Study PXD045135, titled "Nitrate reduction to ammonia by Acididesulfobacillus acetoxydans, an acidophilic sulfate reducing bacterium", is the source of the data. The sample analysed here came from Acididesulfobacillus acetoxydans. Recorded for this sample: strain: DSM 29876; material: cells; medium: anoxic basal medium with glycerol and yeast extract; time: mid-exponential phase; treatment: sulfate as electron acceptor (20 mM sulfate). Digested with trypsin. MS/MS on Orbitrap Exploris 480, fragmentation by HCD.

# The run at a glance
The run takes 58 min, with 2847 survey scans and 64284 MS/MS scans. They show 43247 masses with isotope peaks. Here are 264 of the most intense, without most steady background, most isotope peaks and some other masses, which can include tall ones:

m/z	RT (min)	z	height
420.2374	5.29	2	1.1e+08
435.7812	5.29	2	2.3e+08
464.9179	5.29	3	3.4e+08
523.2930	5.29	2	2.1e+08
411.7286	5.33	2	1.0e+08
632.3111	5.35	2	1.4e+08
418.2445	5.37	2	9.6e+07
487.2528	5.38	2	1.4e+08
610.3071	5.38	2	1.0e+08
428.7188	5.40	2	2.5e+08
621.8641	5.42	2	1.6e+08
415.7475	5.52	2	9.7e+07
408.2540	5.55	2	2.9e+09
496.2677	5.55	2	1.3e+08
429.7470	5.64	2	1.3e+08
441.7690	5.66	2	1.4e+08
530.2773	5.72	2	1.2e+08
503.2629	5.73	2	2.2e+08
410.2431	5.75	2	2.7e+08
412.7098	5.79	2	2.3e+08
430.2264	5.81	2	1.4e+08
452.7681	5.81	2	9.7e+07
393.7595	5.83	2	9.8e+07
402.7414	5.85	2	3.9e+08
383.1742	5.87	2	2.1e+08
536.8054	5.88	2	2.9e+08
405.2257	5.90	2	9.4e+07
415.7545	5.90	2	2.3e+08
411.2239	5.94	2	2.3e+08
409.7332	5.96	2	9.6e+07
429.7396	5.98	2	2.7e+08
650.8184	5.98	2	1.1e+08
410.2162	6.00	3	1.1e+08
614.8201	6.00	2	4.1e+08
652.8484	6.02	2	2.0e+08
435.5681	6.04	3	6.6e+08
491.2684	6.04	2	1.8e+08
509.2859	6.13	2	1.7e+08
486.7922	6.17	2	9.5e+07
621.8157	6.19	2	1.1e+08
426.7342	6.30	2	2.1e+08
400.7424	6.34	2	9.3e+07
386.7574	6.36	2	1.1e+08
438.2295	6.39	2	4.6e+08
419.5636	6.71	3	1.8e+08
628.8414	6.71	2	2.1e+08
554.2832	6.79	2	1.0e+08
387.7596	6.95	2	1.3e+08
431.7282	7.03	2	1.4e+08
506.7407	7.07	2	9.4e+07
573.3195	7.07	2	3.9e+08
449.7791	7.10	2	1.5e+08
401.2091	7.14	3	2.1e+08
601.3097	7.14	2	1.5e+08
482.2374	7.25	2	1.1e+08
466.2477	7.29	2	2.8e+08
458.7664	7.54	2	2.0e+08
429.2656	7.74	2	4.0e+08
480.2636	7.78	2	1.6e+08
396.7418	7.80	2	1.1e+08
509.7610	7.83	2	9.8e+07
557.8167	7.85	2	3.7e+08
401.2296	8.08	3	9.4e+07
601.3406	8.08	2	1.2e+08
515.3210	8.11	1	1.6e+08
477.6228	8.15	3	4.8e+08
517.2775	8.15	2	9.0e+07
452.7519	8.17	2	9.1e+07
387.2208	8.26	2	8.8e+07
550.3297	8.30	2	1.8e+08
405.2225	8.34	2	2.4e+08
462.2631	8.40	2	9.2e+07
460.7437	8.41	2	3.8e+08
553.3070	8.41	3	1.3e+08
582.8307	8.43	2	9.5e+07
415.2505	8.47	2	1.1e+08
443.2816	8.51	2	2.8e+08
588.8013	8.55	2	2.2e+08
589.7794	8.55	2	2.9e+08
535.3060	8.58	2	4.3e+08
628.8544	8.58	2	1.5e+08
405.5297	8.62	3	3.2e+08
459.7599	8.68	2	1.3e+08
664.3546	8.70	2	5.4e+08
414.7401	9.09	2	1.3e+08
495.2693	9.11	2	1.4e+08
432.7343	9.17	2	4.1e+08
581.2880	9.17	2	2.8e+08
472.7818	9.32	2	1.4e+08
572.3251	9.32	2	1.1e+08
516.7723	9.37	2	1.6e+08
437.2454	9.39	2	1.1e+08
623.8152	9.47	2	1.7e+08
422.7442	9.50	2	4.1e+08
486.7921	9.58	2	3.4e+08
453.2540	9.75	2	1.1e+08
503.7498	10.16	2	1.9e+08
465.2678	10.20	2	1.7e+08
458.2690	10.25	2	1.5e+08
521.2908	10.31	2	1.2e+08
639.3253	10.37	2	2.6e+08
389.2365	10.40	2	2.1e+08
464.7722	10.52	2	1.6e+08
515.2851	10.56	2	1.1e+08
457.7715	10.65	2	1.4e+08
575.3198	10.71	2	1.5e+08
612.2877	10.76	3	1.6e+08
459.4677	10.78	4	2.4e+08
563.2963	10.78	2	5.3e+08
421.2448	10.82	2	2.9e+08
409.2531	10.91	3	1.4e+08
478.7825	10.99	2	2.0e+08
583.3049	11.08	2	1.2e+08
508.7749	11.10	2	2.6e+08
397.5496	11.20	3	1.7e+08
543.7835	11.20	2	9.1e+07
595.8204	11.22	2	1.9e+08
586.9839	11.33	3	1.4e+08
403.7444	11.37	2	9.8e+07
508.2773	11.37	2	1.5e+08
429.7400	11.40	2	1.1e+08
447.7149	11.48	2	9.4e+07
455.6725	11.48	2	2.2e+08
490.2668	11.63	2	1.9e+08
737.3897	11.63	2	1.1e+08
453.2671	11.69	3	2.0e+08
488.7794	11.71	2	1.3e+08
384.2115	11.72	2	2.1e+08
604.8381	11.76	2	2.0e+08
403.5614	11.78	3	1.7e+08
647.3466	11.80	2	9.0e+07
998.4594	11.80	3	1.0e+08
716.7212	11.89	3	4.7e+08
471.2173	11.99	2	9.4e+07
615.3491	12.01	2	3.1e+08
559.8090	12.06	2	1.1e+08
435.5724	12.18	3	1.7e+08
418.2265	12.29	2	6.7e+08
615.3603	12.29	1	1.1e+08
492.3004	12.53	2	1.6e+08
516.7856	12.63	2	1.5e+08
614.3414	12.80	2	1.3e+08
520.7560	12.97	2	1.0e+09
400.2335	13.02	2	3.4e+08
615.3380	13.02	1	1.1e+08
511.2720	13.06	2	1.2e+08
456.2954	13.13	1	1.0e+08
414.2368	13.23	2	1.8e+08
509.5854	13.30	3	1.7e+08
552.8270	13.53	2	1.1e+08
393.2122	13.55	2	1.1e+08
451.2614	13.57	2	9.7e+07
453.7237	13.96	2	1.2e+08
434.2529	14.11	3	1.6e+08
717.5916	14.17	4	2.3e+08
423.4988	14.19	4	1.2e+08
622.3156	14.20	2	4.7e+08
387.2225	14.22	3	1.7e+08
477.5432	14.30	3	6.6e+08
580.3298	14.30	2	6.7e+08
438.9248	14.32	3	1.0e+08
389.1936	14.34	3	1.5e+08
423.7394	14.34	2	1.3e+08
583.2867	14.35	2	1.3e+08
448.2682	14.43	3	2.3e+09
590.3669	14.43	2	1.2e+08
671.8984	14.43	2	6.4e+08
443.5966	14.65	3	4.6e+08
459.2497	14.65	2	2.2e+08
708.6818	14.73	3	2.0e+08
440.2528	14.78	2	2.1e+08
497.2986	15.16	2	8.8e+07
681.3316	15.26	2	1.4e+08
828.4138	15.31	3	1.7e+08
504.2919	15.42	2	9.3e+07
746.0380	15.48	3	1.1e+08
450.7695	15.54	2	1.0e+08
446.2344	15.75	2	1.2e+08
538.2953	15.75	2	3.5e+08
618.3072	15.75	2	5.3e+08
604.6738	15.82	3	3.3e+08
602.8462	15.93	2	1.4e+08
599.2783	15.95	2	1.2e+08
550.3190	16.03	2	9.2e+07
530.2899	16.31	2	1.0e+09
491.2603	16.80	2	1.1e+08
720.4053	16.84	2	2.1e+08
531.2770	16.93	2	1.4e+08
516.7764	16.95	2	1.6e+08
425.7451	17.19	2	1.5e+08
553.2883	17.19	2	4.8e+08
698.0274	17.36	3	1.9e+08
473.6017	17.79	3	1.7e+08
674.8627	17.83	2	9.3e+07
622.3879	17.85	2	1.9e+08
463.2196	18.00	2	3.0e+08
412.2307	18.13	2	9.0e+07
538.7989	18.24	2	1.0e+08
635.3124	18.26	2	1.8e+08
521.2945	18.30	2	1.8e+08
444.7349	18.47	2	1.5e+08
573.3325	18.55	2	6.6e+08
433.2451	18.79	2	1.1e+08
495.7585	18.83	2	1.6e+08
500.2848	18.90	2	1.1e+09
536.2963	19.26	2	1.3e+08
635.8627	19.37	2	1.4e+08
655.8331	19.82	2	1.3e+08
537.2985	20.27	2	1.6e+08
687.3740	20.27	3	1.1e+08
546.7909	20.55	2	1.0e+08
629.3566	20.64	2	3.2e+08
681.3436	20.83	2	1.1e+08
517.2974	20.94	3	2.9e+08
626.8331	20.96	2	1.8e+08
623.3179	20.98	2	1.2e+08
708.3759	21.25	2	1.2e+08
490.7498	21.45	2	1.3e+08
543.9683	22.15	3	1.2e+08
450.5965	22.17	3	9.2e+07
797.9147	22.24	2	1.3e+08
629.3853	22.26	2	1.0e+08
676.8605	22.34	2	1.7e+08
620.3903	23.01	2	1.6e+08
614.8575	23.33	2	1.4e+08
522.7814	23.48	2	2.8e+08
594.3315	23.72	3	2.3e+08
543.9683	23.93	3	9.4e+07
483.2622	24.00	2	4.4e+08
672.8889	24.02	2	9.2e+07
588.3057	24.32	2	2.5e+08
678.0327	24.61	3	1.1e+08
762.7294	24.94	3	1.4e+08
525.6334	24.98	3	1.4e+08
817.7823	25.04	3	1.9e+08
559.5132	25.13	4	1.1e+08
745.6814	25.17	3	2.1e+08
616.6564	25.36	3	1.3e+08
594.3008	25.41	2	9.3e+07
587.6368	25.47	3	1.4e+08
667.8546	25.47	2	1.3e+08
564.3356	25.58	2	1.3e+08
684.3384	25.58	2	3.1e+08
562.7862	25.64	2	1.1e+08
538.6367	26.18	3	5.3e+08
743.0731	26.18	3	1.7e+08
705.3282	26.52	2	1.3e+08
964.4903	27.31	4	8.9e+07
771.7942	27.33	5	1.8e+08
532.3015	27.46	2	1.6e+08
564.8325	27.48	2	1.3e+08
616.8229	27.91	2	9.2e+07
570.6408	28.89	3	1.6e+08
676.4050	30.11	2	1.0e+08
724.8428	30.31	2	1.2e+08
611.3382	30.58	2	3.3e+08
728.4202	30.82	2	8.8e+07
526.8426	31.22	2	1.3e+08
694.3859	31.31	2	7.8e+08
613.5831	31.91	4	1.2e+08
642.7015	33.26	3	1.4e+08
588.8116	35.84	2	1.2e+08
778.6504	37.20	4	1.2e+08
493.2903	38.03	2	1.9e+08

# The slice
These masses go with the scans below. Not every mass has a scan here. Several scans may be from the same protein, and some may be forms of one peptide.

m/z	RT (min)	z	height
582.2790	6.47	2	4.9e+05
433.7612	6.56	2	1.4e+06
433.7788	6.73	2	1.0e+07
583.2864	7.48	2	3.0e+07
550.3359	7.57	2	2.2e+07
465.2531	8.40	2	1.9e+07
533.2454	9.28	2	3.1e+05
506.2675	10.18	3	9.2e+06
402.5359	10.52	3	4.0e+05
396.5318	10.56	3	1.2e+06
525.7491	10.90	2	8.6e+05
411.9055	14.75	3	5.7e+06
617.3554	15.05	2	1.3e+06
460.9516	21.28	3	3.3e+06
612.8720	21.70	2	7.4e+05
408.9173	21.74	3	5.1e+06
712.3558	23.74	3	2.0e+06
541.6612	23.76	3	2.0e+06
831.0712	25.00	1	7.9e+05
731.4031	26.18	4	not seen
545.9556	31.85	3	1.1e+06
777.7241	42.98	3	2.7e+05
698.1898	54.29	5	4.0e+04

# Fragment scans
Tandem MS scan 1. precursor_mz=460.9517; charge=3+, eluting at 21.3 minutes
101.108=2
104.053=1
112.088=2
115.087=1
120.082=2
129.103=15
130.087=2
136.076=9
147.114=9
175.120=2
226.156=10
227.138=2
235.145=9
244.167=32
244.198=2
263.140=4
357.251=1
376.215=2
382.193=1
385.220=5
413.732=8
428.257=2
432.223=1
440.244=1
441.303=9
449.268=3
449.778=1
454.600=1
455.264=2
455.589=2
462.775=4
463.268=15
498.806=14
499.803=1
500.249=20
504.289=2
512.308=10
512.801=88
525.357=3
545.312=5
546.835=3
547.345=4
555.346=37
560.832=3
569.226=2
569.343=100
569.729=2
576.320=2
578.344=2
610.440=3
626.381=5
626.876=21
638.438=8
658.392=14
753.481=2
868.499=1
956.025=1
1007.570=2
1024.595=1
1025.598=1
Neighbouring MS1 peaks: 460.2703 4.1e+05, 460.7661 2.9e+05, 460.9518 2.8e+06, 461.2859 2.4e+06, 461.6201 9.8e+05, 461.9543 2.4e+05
Call: RIDDLGRVVIPK, probability 99%
Source protein: Stage V sporulation protein T (DEACI_0532, A0A8S0W1U2)
Peak assignments: {"101.11": "imm. K", "112.09": "imm. R-NH3", "129.10": "y1-H2O", "130.09": "y1-NH3", "147.11": "y1", "226.16": "y2-H2O", "227.14": "y2-NH3", "244.17": "y2", "357.25": "y3", "385.22": "b3", "413.73": "b7^2", "441.30": "y8^2", "463.27": "b8^2", "500.25": "b4", "504.29": "b9-NH3^2", "512.80": "b9^2", "560.83": "b10-NH3^2", "569.34": "b10^2", "1007.57": "b9-NH3", "1024.60": "b9", "1025.60": "b9 isotope"}

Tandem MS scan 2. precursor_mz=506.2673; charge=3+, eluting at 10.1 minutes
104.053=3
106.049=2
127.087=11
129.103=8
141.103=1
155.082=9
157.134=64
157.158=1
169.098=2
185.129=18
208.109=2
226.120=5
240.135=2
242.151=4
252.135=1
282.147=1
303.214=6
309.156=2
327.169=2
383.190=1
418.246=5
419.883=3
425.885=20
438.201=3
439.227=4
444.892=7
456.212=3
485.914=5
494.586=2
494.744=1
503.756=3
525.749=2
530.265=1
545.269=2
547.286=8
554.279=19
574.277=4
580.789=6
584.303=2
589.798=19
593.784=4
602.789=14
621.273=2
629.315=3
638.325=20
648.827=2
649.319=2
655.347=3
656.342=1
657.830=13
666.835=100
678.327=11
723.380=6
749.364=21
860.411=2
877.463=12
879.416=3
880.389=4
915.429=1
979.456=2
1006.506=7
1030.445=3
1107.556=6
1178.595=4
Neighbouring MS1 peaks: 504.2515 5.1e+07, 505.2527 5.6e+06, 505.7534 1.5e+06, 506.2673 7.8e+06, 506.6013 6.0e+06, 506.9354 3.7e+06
Call: ALGPATEKAMEDRK, probability 99%
Source protein: Stage V sporulation protein T (DEACI_0532, A0A8S0W1U2)
Peak assignments: {"104.05": "imm. M", "127.09": "int. GP-CO", "129.10": "y1-H2O", "141.10": "int. PA-CO", "155.08": "int. GP", "157.13": "a2", "169.10": "int. PA", "185.13": "b2", "226.12": "int. GPA", "242.15": "b3", "303.21": "y2", "327.17": "int. GPAT", "418.25": "y3", "425.89": "y11^3", "444.89": "y12^3", "503.76": "y8^2", "530.27": "y4-NH3", "545.27": "y9-H2O^2", "547.29": "y4", "554.28": "y9^2", "580.79": "y10-H2O^2", "589.80": "y10^2", "629.32": "y11-H2O^2", "638.33": "y11^2", "657.83": "y12-H2O^2", "666.84": "y12^2", "678.33": "y5", "723.38": "y13^2", "749.36": "y6", "877.46": "y7", "1006.51": "y8", "1107.56": "y9", "1178.60": "y10"}

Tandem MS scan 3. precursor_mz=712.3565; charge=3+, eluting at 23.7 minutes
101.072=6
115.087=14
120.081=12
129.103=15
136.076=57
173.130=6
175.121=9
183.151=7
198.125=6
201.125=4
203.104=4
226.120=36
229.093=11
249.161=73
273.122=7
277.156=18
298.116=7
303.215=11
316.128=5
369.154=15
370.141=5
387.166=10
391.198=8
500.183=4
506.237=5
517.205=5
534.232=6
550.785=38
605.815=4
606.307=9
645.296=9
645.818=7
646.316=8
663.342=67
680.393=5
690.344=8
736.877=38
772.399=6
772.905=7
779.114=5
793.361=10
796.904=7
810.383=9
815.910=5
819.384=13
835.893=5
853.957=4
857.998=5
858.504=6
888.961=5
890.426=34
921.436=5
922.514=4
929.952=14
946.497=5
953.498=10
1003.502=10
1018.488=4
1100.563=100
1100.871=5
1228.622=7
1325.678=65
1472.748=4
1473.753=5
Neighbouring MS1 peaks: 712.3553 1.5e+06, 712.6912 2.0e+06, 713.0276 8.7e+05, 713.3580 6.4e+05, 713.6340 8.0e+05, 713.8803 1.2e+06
Call: YINNSAFPQPLAEEEEKR, probability 99%
Source protein: RNA polymerase sigma factor (DEACI_1516, A0A8S0VX47)
Peak assignments: {"101.07": "imm. Q", "120.08": "imm. F", "136.08": "imm. Y", "175.12": "y1", "198.13": "int. PQ-CO", "226.12": "int. PQ", "229.09": "int. NN", "249.16": "a2", "273.12": "int. NSA", "277.16": "b2", "298.12": "int. NNS-H2O", "303.22": "y2", "316.13": "int. NNS", "387.17": "int. NNSA", "391.20": "b3", "550.79": "y9^2", "605.82": "y10-H2O^2", "606.31": "y10-NH3^2", "645.30": "b6-H2O", "663.34": "y11^2", "690.34": "y5", "736.88": "y12^2", "772.40": "y13^2", "772.91": "y13^2 isotope", "793.36": "b7-NH3", "810.38": "b7", "815.91": "y14^2", "819.38": "y6", "890.43": "y7", "921.44": "y16-NH3^2", "929.95": "y16^2", "1003.50": "y8", "1100.56": "y9", "1228.62": "y10", "1325.68": "y11", "1472.75": "y12", "1473.75": "y12 isotope"}

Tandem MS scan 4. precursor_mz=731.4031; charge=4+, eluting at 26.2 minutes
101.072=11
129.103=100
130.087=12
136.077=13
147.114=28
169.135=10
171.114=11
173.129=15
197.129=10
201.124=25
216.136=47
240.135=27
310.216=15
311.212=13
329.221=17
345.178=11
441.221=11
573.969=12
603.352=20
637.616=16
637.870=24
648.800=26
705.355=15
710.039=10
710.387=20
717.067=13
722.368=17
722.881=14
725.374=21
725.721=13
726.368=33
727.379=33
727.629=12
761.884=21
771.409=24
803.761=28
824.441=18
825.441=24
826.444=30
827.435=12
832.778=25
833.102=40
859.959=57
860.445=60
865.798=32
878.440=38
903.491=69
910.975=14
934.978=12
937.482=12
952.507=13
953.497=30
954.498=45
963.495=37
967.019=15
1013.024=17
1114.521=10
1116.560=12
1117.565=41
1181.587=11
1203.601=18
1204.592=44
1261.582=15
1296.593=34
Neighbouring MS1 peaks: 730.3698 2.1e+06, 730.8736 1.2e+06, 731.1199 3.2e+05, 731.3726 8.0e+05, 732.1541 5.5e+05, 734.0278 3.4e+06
Call: unknown

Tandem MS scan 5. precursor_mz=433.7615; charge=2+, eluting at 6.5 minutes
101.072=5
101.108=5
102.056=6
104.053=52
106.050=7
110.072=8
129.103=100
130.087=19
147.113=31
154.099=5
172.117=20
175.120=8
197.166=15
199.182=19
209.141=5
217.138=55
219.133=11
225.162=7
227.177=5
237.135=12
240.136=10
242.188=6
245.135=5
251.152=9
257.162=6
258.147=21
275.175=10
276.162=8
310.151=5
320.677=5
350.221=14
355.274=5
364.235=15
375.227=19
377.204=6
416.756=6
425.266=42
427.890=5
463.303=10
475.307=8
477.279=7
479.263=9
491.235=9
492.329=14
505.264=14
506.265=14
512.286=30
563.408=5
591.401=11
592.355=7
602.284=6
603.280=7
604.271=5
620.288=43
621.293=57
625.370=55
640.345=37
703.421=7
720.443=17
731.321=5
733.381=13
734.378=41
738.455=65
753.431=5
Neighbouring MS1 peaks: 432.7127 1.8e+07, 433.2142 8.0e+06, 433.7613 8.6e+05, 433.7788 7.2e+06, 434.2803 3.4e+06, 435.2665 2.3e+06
Call: LIHVEKAG, probability 98%
Source protein: Stage V sporulation protein T (DEACI_0532, A0A8S0W1U2)
Peak assignments: {"101.11": "imm. K", "102.06": "imm. E", "110.07": "imm. H", "199.18": "a2", "227.18": "b2", "257.16": "y3-H2O", "258.15": "y3-NH3", "275.18": "y3", "320.68": "y6^2", "364.24": "b3", "463.30": "b4", "592.36": "b5", "640.35": "y6", "703.42": "b6-NH3", "720.44": "b6", "753.43": "y7"}

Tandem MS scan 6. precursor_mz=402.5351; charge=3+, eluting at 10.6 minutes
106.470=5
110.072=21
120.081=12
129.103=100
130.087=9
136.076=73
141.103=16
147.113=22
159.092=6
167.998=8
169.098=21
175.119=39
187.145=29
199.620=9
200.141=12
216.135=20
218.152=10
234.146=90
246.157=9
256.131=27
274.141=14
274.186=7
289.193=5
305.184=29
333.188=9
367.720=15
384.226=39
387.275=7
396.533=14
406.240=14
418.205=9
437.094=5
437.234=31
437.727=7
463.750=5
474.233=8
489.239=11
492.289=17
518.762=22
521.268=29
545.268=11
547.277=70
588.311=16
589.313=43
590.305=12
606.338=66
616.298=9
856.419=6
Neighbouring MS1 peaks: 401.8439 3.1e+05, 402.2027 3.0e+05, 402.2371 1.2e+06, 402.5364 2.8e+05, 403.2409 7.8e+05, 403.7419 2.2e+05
Call: RWMAATAENR, probability 90%
Source protein: Peptidase M42, domain 2 (DEACI_2553, A0A8S0VXG9)
Peak assignments: {"159.09": "imm. W", "175.12": "y1", "396.53": "prec-H2O^3", "418.21": "y3", "474.23": "b3", "489.24": "y4", "545.27": "b4", "588.31": "a5", "616.30": "b5"}

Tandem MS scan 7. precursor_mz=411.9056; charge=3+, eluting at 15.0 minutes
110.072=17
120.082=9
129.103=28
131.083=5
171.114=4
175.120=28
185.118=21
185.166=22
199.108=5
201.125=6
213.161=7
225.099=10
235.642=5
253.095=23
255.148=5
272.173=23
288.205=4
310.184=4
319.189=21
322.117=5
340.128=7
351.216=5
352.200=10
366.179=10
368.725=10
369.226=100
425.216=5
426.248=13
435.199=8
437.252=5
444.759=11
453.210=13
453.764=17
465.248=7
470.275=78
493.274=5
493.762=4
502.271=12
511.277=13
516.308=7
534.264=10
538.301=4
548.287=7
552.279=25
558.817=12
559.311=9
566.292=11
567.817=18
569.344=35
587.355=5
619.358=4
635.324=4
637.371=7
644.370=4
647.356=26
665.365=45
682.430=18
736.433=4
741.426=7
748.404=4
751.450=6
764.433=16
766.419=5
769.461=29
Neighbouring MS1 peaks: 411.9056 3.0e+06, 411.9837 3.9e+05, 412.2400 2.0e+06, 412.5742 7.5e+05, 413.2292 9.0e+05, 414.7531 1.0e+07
Call: VLDHSLVTPPR, probability 99%
Source protein: Peptidase M42, domain 2 (DEACI_2553, A0A8S0VXG9)
Peak assignments: {"110.07": "imm. H", "171.11": "int. TP-CO", "175.12": "y1", "185.12": "y3^2", "185.17": "a2", "199.11": "int. TP", "201.13": "int. SL", "213.16": "b2", "225.10": "int. HS", "235.64": "y4^2", "253.10": "int. DH", "255.15": "y2-NH3", "272.17": "y2", "322.12": "int. DHS-H2O", "340.13": "int. DHS", "351.22": "y3-H2O", "352.20": "y3-NH3", "366.18": "int. LDH", "369.23": "y3", "437.25": "a4", "444.76": "y8-H2O^2", "453.21": "int. LDHS", "453.76": "y8^2", "465.25": "b4", "470.28": "y4", "502.27": "y9-H2O^2", "511.28": "y9^2", "552.28": "b5", "558.82": "y10-H2O^2", "559.31": "y10-NH3^2", "567.82": "y10^2", "569.34": "y5", "637.37": "a6", "647.36": "b6-H2O", "665.37": "b6", "682.43": "y6", "751.45": "y7-H2O", "764.43": "b7", "769.46": "y7"}

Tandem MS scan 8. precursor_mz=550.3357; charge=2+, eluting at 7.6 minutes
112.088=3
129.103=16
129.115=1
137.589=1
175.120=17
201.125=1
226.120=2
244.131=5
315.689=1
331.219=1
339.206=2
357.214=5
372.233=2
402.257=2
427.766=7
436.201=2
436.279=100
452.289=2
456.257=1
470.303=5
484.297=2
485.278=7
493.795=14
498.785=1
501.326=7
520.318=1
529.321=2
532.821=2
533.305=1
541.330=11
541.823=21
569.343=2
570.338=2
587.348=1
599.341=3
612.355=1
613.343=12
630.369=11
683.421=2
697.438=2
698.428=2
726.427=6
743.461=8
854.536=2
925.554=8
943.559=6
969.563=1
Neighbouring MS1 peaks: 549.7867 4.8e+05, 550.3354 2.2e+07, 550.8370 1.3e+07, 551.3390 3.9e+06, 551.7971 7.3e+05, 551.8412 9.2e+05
Call: IDKIEVARR, probability 99%
Source protein: Large ribosomal subunit protein bL19 (rplS, A0A8S0W4Z3)
Peak assignments: {"112.09": "imm. R-NH3", "129.12": "imm. R", "175.12": "y1", "201.13": "a2", "244.13": "int. DK", "315.69": "y5^2", "331.22": "y2", "339.21": "b3-H2O", "357.21": "b3", "372.23": "y6^2", "402.26": "y3", "427.77": "y7-NH3^2", "436.28": "y7^2", "452.29": "b4-H2O", "456.26": "int. EVAR", "470.30": "b4", "484.30": "y4-NH3", "485.28": "y8-NH3^2", "493.80": "y8^2", "501.33": "y4", "541.33": "prec-H2O^2", "541.82": "prec-NH3^2", "599.34": "b5", "612.36": "y5-H2O", "613.34": "y5-NH3", "630.37": "y5", "726.43": "y6-NH3", "743.46": "y6", "854.54": "y7-NH3", "925.55": "b8", "969.56": "y8-NH3"}

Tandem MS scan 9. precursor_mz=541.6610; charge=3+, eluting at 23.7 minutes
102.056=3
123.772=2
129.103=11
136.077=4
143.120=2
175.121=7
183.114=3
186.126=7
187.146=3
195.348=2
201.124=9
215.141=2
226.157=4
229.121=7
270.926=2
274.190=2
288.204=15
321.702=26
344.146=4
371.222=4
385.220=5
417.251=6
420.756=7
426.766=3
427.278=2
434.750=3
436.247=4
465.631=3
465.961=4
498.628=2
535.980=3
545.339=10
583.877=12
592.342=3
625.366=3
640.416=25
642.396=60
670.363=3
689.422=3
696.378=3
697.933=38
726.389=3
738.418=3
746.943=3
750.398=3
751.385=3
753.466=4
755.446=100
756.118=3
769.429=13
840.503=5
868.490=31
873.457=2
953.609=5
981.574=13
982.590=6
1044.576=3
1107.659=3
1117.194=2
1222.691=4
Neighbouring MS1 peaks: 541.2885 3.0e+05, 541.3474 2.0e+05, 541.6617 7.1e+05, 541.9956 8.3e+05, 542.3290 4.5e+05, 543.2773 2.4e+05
Call: IDDLGRVVIPKEIR, probability 99%
Source protein: Stage V sporulation protein T (DEACI_0532, A0A8S0W1U2)
Peak assignments: {"102.06": "imm. E", "175.12": "y1", "201.12": "a2", "226.16": "int. PK", "229.12": "b2", "288.20": "y2", "321.70": "y5^2", "344.15": "b3", "385.22": "b7^2", "417.25": "y3", "427.28": "y11^3", "434.75": "b8^2", "535.98": "prec-NH3^3", "545.34": "y4", "583.88": "y10^2", "625.37": "y5-NH3", "640.42": "y11^2", "642.40": "y5", "670.36": "b6", "689.42": "y12-NH3^2", "697.93": "y12^2", "746.94": "y13-NH3^2", "755.45": "y13^2", "769.43": "b7", "840.50": "a8", "868.49": "b8", "953.61": "y8", "981.57": "b9"}

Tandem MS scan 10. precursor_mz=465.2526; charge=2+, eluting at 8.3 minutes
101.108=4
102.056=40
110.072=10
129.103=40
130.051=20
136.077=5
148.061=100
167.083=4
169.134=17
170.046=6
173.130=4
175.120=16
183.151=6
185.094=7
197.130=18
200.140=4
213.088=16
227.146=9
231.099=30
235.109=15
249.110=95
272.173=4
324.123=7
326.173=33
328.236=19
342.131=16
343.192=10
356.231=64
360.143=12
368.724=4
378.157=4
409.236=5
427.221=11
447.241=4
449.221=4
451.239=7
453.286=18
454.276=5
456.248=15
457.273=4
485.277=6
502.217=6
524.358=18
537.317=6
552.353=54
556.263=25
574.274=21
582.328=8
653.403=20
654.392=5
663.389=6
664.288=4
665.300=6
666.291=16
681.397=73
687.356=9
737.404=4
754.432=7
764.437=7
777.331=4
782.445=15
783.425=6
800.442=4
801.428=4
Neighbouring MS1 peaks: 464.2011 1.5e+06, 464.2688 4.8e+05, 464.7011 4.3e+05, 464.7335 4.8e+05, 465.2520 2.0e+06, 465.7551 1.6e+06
Call: KAGVPVETE, probability 99%
Source protein: Hdr-like menaquinol oxidoreductase cytochrome b-like subunit (DEACI_0672, A0A8S0VVR9)
Peak assignments: {"101.11": "a1", "102.06": "imm. E", "130.05": "y1-H2O", "148.06": "y1", "169.13": "int. VP-CO", "197.13": "int. VP", "200.14": "b2", "227.15": "b5^2", "231.10": "y2-H2O", "249.11": "y2", "326.17": "int. PVE", "328.24": "a4", "356.23": "b4", "360.14": "y3-H2O", "378.16": "y3", "427.22": "int. PVET", "453.29": "b5", "456.25": "prec-H2O^2", "524.36": "a6", "552.35": "b6", "556.26": "y5-H2O", "574.27": "y5", "653.40": "a7", "663.39": "b7-H2O", "681.40": "b7", "764.44": "b8-H2O", "782.45": "b8"}

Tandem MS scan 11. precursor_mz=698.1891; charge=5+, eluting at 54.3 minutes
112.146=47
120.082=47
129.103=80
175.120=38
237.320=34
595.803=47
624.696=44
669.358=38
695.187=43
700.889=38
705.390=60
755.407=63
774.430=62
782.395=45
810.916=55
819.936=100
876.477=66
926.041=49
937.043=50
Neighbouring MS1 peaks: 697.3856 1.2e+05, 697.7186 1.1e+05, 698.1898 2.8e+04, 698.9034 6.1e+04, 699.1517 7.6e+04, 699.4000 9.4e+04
Call: no peptide assigned

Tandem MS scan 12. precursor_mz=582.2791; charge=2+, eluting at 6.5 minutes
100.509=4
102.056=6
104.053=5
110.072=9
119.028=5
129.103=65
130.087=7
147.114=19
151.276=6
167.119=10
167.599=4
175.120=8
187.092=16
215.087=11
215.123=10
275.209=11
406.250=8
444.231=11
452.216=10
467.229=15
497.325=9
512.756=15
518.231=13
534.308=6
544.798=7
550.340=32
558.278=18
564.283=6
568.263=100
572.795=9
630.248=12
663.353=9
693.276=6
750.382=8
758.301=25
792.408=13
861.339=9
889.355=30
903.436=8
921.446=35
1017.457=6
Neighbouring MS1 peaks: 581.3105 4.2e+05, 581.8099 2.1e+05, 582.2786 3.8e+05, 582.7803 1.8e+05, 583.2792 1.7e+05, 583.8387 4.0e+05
Call: M[Oxidation]IE[Dehydrated]EEQMKK, probability 80% or M[Oxidation]IEE[Dehydrated]EQMKK, probability 5%
Source protein: Large ribosomal subunit protein bL19 (rplS, A0A8S0W4Z3)
Peak assignments (first sequence): {"102.06": "imm. E", "104.05": "imm. M", "129.10": "y1-H2O", "130.09": "y1-NH3", "147.11": "y1", "275.21": "y2", "406.25": "y3", "452.22": "y7^2", "534.31": "y4", "630.25": "b5", "663.35": "y5", "758.30": "b6", "792.41": "y6", "889.36": "b7", "903.44": "y7", "1017.46": "b8"}

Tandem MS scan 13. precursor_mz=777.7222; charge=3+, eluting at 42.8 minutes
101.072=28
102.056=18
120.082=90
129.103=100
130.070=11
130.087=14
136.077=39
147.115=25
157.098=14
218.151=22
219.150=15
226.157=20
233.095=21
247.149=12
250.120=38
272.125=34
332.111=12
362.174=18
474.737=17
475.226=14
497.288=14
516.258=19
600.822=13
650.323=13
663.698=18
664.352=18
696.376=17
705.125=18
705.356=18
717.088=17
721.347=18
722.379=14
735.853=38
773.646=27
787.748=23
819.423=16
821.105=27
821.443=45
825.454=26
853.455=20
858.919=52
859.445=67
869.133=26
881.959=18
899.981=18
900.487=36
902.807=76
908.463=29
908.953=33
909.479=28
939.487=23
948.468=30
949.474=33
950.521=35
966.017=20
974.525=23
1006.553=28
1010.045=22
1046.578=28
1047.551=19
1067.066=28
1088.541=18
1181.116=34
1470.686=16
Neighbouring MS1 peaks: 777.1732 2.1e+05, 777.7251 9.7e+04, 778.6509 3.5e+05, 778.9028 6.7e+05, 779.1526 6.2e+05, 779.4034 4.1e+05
Call: VGDMLVFVGDYEELGSRVMSK, probability 90%
Source protein: Peptidase M42, domain 2 (DEACI_2553, A0A8S0VXG9)
Peak assignments: {"102.06": "imm. E", "120.08": "imm. F", "129.10": "a2", "130.09": "y1-NH3", "136.08": "imm. Y", "147.12": "y1", "157.10": "b2", "272.13": "b3", "516.26": "b5", "735.85": "y13^2", "858.92": "y15^2", "900.49": "b9-H2O", "908.46": "y16^2", "1006.55": "y9", "1470.69": "y13"}

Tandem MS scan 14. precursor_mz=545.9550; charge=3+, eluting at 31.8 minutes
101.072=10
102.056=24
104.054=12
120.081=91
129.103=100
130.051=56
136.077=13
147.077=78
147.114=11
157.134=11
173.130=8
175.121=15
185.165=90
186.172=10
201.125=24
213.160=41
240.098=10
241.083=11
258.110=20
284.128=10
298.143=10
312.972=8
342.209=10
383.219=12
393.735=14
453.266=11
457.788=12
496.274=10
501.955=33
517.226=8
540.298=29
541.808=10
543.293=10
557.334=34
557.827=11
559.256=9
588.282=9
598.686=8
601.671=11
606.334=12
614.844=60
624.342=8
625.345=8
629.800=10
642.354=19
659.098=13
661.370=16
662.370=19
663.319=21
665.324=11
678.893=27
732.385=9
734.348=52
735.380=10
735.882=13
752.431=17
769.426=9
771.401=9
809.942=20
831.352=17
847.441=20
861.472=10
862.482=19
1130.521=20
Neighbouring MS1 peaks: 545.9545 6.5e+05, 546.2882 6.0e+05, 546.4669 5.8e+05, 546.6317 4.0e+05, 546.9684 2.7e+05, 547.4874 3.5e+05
Call: LVETAAGFLAKQMEQ, probability 98%
Source protein: Stage V sporulation protein T (DEACI_0532, A0A8S0W1U2)
Peak assignments: {"101.07": "imm. Q", "102.06": "imm. E", "104.05": "imm. M", "120.08": "imm. F", "130.05": "y1-NH3", "147.08": "y1", "185.17": "a2", "213.16": "b2", "258.11": "y2-H2O", "342.21": "b3", "496.27": "b5-H2O", "606.33": "b12-H2O^2", "624.34": "b7-H2O", "642.35": "b7", "663.32": "y5", "734.35": "y6", "771.40": "b8-H2O", "847.44": "y7"}

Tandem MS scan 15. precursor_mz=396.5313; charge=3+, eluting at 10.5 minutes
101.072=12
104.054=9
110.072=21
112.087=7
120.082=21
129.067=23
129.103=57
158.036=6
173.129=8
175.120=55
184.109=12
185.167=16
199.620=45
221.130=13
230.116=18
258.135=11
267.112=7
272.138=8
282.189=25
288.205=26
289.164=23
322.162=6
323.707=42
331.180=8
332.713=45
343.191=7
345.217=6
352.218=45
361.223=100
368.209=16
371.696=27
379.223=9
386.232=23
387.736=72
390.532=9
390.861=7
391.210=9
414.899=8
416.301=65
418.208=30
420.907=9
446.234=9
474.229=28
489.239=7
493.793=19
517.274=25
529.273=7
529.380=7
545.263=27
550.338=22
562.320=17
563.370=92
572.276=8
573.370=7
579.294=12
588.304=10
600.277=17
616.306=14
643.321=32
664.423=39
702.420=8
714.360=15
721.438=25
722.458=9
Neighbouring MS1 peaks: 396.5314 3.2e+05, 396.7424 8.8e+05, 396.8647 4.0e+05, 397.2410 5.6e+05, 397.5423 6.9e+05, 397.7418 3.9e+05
Against scan 6, this peptide measures about 18.01 Da lighter. Recurring here: scan 6's b3, b4, b5, y1, y3 and y4.
Call: RWMAAT[Dehydrated]AENR, probability 90%
Source protein: Peptidase M42, domain 2 (DEACI_2553, A0A8S0VXG9)
Peak assignments: {"104.05": "imm. M", "112.09": "imm. R-NH3", "175.12": "y1", "272.14": "y2-NH3", "289.16": "y2", "322.16": "y6^2", "343.19": "b2", "390.53": "prec-H2O^3", "390.86": "prec-NH3^3", "418.21": "y3", "446.23": "a3", "474.23": "b3", "489.24": "y4", "517.27": "a4", "545.26": "b4", "572.28": "y5", "616.31": "b5", "643.32": "y6", "714.36": "y7"}

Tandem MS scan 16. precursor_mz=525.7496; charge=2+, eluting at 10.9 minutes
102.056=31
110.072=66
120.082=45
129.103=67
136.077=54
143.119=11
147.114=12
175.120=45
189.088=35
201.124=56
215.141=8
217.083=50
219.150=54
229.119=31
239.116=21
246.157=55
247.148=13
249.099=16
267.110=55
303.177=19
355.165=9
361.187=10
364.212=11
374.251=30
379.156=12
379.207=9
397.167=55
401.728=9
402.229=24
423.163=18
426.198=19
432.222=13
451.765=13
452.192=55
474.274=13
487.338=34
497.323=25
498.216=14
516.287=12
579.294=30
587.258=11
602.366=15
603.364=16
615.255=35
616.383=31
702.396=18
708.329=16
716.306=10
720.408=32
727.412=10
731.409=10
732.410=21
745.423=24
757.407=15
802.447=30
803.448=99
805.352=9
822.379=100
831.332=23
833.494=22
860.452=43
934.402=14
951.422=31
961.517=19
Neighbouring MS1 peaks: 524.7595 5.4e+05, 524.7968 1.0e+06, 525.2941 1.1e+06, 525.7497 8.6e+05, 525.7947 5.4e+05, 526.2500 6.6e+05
Call: VENEFEQR, probability 99%
Source protein: RNA polymerase sigma factor (DEACI_1516, A0A8S0VX47)
Peak assignments: {"102.06": "imm. E", "120.08": "imm. F", "175.12": "y1", "201.12": "a2", "229.12": "b2", "303.18": "y2", "432.22": "y3", "579.29": "y4", "708.33": "y5", "805.35": "y6-NH3", "822.38": "y6", "934.40": "y7-NH3", "951.42": "y7"}
Likely interfering peptide: FVAEKIDAR (2+), giving y2 246.16, b2 247.15, y3 361.19, y5 602.37, y6 731.41, y7 802.45

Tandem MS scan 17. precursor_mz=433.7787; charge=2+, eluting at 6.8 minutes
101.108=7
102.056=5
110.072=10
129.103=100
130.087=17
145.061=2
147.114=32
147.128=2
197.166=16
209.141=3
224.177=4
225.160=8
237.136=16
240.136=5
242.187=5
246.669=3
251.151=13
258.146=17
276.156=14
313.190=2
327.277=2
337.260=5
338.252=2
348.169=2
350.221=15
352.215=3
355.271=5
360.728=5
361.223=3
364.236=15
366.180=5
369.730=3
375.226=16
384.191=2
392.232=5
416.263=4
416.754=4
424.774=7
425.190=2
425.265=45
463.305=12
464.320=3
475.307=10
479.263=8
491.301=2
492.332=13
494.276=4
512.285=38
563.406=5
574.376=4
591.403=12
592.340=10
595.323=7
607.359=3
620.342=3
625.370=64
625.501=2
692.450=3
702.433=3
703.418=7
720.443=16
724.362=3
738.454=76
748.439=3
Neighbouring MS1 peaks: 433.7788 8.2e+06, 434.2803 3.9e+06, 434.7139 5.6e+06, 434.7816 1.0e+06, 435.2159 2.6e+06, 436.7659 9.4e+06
Call: KLIHVEK, probability 99%
Source protein: Stage V sporulation protein T (DEACI_0532, A0A8S0W1U2)
Peak assignments: {"101.11": "a1", "102.06": "imm. E", "110.07": "imm. H", "129.10": "y1-H2O", "130.09": "y1-NH3", "147.11": "y1", "209.14": "int. HV-CO", "224.18": "b2-H2O", "225.16": "b2-NH3", "237.14": "int. HV", "242.19": "b2", "246.67": "b4^2", "251.15": "int. IH", "258.15": "y2-H2O", "276.16": "y2", "313.19": "y5^2", "327.28": "a3", "337.26": "b3-H2O", "348.17": "int. HVE-H2O", "350.22": "int. IHV", "352.22": "b6-NH3^2", "355.27": "b3", "360.73": "b6^2", "364.24": "int. LIH", "366.18": "int. HVE", "369.73": "y6^2", "375.23": "y3", "424.77": "prec-H2O^2", "425.27": "prec-NH3^2", "463.31": "int. LIHV", "475.31": "b4-NH3", "479.26": "int. IHVE", "492.33": "b4", "494.28": "y4-H2O", "512.29": "y4", "563.41": "a5", "574.38": "b5-NH3", "591.40": "b5", "607.36": "y5-H2O", "625.37": "y5", "692.45": "a6", "702.43": "b6-H2O", "703.42": "b6-NH3", "720.44": "b6", "738.45": "y6"}

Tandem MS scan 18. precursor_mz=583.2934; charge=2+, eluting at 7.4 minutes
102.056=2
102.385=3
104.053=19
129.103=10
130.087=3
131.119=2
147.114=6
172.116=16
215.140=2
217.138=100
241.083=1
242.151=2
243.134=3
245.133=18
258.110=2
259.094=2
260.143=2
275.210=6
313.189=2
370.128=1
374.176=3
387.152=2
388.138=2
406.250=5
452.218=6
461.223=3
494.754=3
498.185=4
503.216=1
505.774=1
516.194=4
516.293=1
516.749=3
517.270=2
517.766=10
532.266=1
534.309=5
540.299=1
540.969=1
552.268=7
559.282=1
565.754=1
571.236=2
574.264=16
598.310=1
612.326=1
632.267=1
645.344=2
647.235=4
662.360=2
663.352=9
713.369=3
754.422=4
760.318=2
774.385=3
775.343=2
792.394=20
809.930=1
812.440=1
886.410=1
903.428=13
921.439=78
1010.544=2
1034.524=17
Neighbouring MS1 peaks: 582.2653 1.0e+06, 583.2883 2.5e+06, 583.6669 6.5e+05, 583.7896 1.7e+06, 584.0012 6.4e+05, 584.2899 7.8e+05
Call: MIEEEQMKK, probability 90%
Source protein: Large ribosomal subunit protein bL19 (rplS, A0A8S0W4Z3)
Peak assignments: {"102.06": "imm. E", "104.05": "imm. M", "129.10": "y1-H2O", "130.09": "y1-NH3", "147.11": "y1", "215.14": "int. IE-CO", "217.14": "a2", "241.08": "int. EE-H2O", "243.13": "int. IE", "245.13": "b2", "258.11": "int. EQ", "259.09": "int. EE", "260.14": "int. MK", "275.21": "y2", "370.13": "int. EEE-H2O", "374.18": "b3", "387.15": "int. EEQ", "388.14": "int. EEE", "406.25": "y3", "452.22": "y7-H2O^2", "461.22": "y7^2", "503.22": "b4", "516.19": "int. EEEQ", "517.77": "y8^2", "534.31": "y4", "632.27": "b5", "645.34": "y5-H2O", "663.35": "y5", "760.32": "b6", "774.39": "y6-H2O", "792.39": "y6", "903.43": "y7-H2O", "921.44": "y7", "1034.52": "y8"}
Likely interfering peptide: LQALKGQPTVTHDGRK (3+), giving b2 242.15, b3 313.19, y5 612.33, y6 713.37, y7 812.44, y9 1010.54

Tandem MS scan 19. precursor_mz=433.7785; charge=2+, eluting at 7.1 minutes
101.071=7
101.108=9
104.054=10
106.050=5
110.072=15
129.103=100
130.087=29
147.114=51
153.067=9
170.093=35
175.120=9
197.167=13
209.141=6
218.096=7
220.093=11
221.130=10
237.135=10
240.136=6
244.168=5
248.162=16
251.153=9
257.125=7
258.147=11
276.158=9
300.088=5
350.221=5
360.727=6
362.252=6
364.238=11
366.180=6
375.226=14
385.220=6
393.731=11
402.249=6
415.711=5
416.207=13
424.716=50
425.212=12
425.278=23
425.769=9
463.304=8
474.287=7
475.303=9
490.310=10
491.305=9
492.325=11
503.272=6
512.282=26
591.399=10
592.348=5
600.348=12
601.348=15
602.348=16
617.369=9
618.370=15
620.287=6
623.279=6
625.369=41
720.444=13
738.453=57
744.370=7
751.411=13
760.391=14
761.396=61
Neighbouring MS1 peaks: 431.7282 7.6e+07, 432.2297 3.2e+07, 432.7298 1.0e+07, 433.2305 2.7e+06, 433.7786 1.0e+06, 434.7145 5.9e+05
The same precursor as scan 17 and at about the same time. Recurring here: that scan's b6, b6^2, y1, y2, y3, y4, y5 and y6.
Call: KLIHVEK, probability 99%
Source protein: Stage V sporulation protein T (DEACI_0532, A0A8S0W1U2)
Peak assignments: {"101.11": "a1", "110.07": "imm. H", "129.10": "y1-H2O", "130.09": "y1-NH3", "147.11": "y1", "258.15": "y2-H2O", "276.16": "y2", "350.22": "int. IHV", "360.73": "b6^2", "364.24": "int. LIH", "366.18": "int. HVE", "375.23": "y3", "463.30": "int. LIHV", "475.30": "b4-NH3", "512.28": "y4", "591.40": "b5", "625.37": "y5", "720.44": "b6", "738.45": "y6"}

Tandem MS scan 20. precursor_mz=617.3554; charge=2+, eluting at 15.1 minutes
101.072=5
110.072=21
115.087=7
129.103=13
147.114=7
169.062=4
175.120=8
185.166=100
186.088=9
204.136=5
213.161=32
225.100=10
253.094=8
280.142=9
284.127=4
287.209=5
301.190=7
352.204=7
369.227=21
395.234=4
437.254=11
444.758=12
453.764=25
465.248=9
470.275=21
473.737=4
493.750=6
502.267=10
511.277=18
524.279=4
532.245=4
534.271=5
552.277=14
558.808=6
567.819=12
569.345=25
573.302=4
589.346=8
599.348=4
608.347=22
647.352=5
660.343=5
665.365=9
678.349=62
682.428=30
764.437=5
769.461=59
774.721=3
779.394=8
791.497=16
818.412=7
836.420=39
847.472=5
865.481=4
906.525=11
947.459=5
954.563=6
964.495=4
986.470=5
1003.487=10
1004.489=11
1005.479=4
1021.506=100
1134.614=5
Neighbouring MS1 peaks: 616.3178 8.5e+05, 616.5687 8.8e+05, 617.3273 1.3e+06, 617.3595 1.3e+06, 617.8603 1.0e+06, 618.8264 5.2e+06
Same neutral mass as scan 7, at another charge and at about the same time. Recurring here: scan 7's y3, y4, y5, y6, y7, y8^2, y9^2 and y10^2.
Call: VLDHSLVTPPR, probability 99%
Source protein: Peptidase M42, domain 2 (DEACI_2553, A0A8S0VXG9)
Peak assignments: {"110.07": "imm. H", "175.12": "y1", "185.17": "a2", "213.16": "b2", "225.10": "int. HS", "253.09": "int. DH", "369.23": "y3", "437.25": "a4", "444.76": "y8-H2O^2", "453.76": "y8^2", "465.25": "b4", "470.28": "y4", "502.27": "y9-H2O^2", "511.28": "y9^2", "534.27": "b5-H2O", "552.28": "b5", "567.82": "y10^2", "569.35": "y5", "608.35": "prec-H2O^2", "647.35": "b6-H2O", "665.37": "b6", "682.43": "y6", "764.44": "b7", "769.46": "y7", "847.47": "b8-H2O", "865.48": "b8", "906.53": "y8"}
Likely interfering peptide: VIGQGTPGETFK (2+), giving y1 147.11, y3 395.23, y6 678.35, y7 779.39, y8 836.42, y10 1021.51

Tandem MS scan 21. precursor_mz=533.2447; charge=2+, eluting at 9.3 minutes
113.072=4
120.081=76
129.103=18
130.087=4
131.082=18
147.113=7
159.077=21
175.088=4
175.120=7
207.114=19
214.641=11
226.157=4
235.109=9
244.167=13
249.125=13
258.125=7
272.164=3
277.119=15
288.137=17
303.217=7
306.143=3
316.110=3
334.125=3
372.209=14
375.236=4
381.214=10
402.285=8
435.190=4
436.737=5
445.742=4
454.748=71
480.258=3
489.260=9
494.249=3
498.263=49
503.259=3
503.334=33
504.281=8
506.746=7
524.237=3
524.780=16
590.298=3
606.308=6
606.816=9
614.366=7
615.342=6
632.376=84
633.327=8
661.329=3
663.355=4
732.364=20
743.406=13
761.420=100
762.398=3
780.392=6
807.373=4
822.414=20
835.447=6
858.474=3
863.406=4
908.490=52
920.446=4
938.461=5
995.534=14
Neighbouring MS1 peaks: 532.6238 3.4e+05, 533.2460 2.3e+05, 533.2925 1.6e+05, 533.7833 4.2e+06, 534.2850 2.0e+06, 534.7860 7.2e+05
Call: WM[Oxidation]AATAENR, probability 80% or W[Oxidation]MAATAENR, probability 10%
Source protein: Peptidase M42, domain 2 (DEACI_2553, A0A8S0VXG9)
Peak assignments (first sequence): {"175.12": "y1", "316.11": "b2-H2O", "334.13": "b2", "524.24": "prec-H2O^2", "590.30": "y5", "661.33": "y6", "732.36": "y7"}
Likely interfering peptide: ASFEETVRK (2+), giving y1 147.11, b2 159.08, y2 303.22, y3 402.29, b4 435.19, y4 503.33, y5 632.38, y6 761.42, y7 908.49

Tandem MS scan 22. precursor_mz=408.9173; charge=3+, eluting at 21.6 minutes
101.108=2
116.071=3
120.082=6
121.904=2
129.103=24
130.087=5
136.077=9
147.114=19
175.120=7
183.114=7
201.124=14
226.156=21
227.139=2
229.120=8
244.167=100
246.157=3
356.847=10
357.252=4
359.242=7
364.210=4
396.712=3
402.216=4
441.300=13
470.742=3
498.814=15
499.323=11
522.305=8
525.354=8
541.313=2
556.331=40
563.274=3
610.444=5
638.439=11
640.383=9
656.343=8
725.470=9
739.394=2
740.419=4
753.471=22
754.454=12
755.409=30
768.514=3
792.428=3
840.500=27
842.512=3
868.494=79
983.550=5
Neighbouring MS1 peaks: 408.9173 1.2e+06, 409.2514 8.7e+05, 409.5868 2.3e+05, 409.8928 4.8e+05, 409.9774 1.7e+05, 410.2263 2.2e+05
Relative to scan 1, the neutral mass is about 156.10 Da lighter. Recurring here: scan 1's y1, y2, y3 and y8^2. Moved by the same mass: scan 1's b3 to 229.12 (b2 here), b9 to 868.49 (b8 here).
Call: IDDLGRVVIPK, probability 99%
Source protein: Stage V sporulation protein T (DEACI_0532, A0A8S0W1U2)
Peak assignments: {"101.11": "imm. K", "129.10": "y1-H2O", "130.09": "y1-NH3", "147.11": "y1", "201.12": "a2", "226.16": "y2-H2O", "227.14": "y2-NH3", "229.12": "b2", "244.17": "y2", "357.25": "y3", "441.30": "y8^2", "498.81": "y9^2", "556.33": "y10^2", "768.51": "y7", "840.50": "a8", "868.49": "b8"}

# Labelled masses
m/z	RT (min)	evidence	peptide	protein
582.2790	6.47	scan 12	M[Oxidation]IE[Dehydrated]EEQMKK (site uncertain)	rplS
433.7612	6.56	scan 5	LIHVEKAG	Stage V sporulation protein T (A0A8S0W1U2)
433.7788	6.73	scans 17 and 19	KLIHVEK	Stage V sporulation protein T (A0A8S0W1U2)
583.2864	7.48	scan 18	MIEEEQMKK	rplS
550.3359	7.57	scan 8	IDKIEVARR	rplS
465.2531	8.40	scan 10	KAGVPVETE	Hdr-like menaquinol oxidoreductase cytochrome b-like subunit (A0A8S0VVR9)
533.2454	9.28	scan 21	WM[Oxidation]AATAENR (site uncertain)	Peptidase M42, domain 2 (A0A8S0VXG9)
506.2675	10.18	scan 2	ALGPATEKAMEDRK	Stage V sporulation protein T (A0A8S0W1U2)
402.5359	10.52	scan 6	RWMAATAENR	Peptidase M42, domain 2 (A0A8S0VXG9)
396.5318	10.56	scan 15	RWMAAT[Dehydrated]AENR	Peptidase M42, domain 2 (A0A8S0VXG9)
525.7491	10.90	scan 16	VENEFEQR	RNA polymerase sigma factor (A0A8S0VX47)
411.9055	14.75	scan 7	VLDHSLVTPPR	Peptidase M42, domain 2 (A0A8S0VXG9)
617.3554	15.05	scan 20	VLDHSLVTPPR	Peptidase M42, domain 2 (A0A8S0VXG9)
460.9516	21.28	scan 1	RIDDLGRVVIPK	Stage V sporulation protein T (A0A8S0W1U2)
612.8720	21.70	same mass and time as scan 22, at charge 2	IDDLGRVVIPK	Stage V sporulation protein T (A0A8S0W1U2)
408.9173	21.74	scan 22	IDDLGRVVIPK	Stage V sporulation protein T (A0A8S0W1U2)
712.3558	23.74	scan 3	YINNSAFPQPLAEEEEKR	RNA polymerase sigma factor (A0A8S0VX47)
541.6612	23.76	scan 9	IDDLGRVVIPKEIR	Stage V sporulation protein T (A0A8S0W1U2)
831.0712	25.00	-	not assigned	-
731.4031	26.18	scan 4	not assigned	-
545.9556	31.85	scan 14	LVETAAGFLAKQMEQ	Stage V sporulation protein T (A0A8S0W1U2)
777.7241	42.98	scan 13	VGDMLVFVGDYEELGSRVMSK	Peptidase M42, domain 2 (A0A8S0VXG9)
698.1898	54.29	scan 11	not assigned	-

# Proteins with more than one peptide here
- Scans 1, 2, 5, 9, 14, 17, 19 and 22: 7 peptides of Stage V sporulation protein T (DEACI_0532, A0A8S0W1U2). These scans cover residues 9-23, 97-118 and 173-187 of its 187 residues.
- Scans 3 and 16: 2 peptides of RNA polymerase sigma factor (DEACI_1516, A0A8S0VX47). These scans cover residues 24-41 and 176-183 of its 247 residues.
- Scans 6, 7, 13, 15, 20 and 21: 4 peptides of Peptidase M42, domain 2 (DEACI_2553, A0A8S0VXG9). These scans cover residues 154-174, 254-264 and 267-276 of its 343 residues.
- Scans 8, 12 and 18: 2 peptides of Large ribosomal subunit protein bL19 (rplS, A0A8S0W4Z3). These scans cover residues 6-14 and 80-88 of its 113 residues.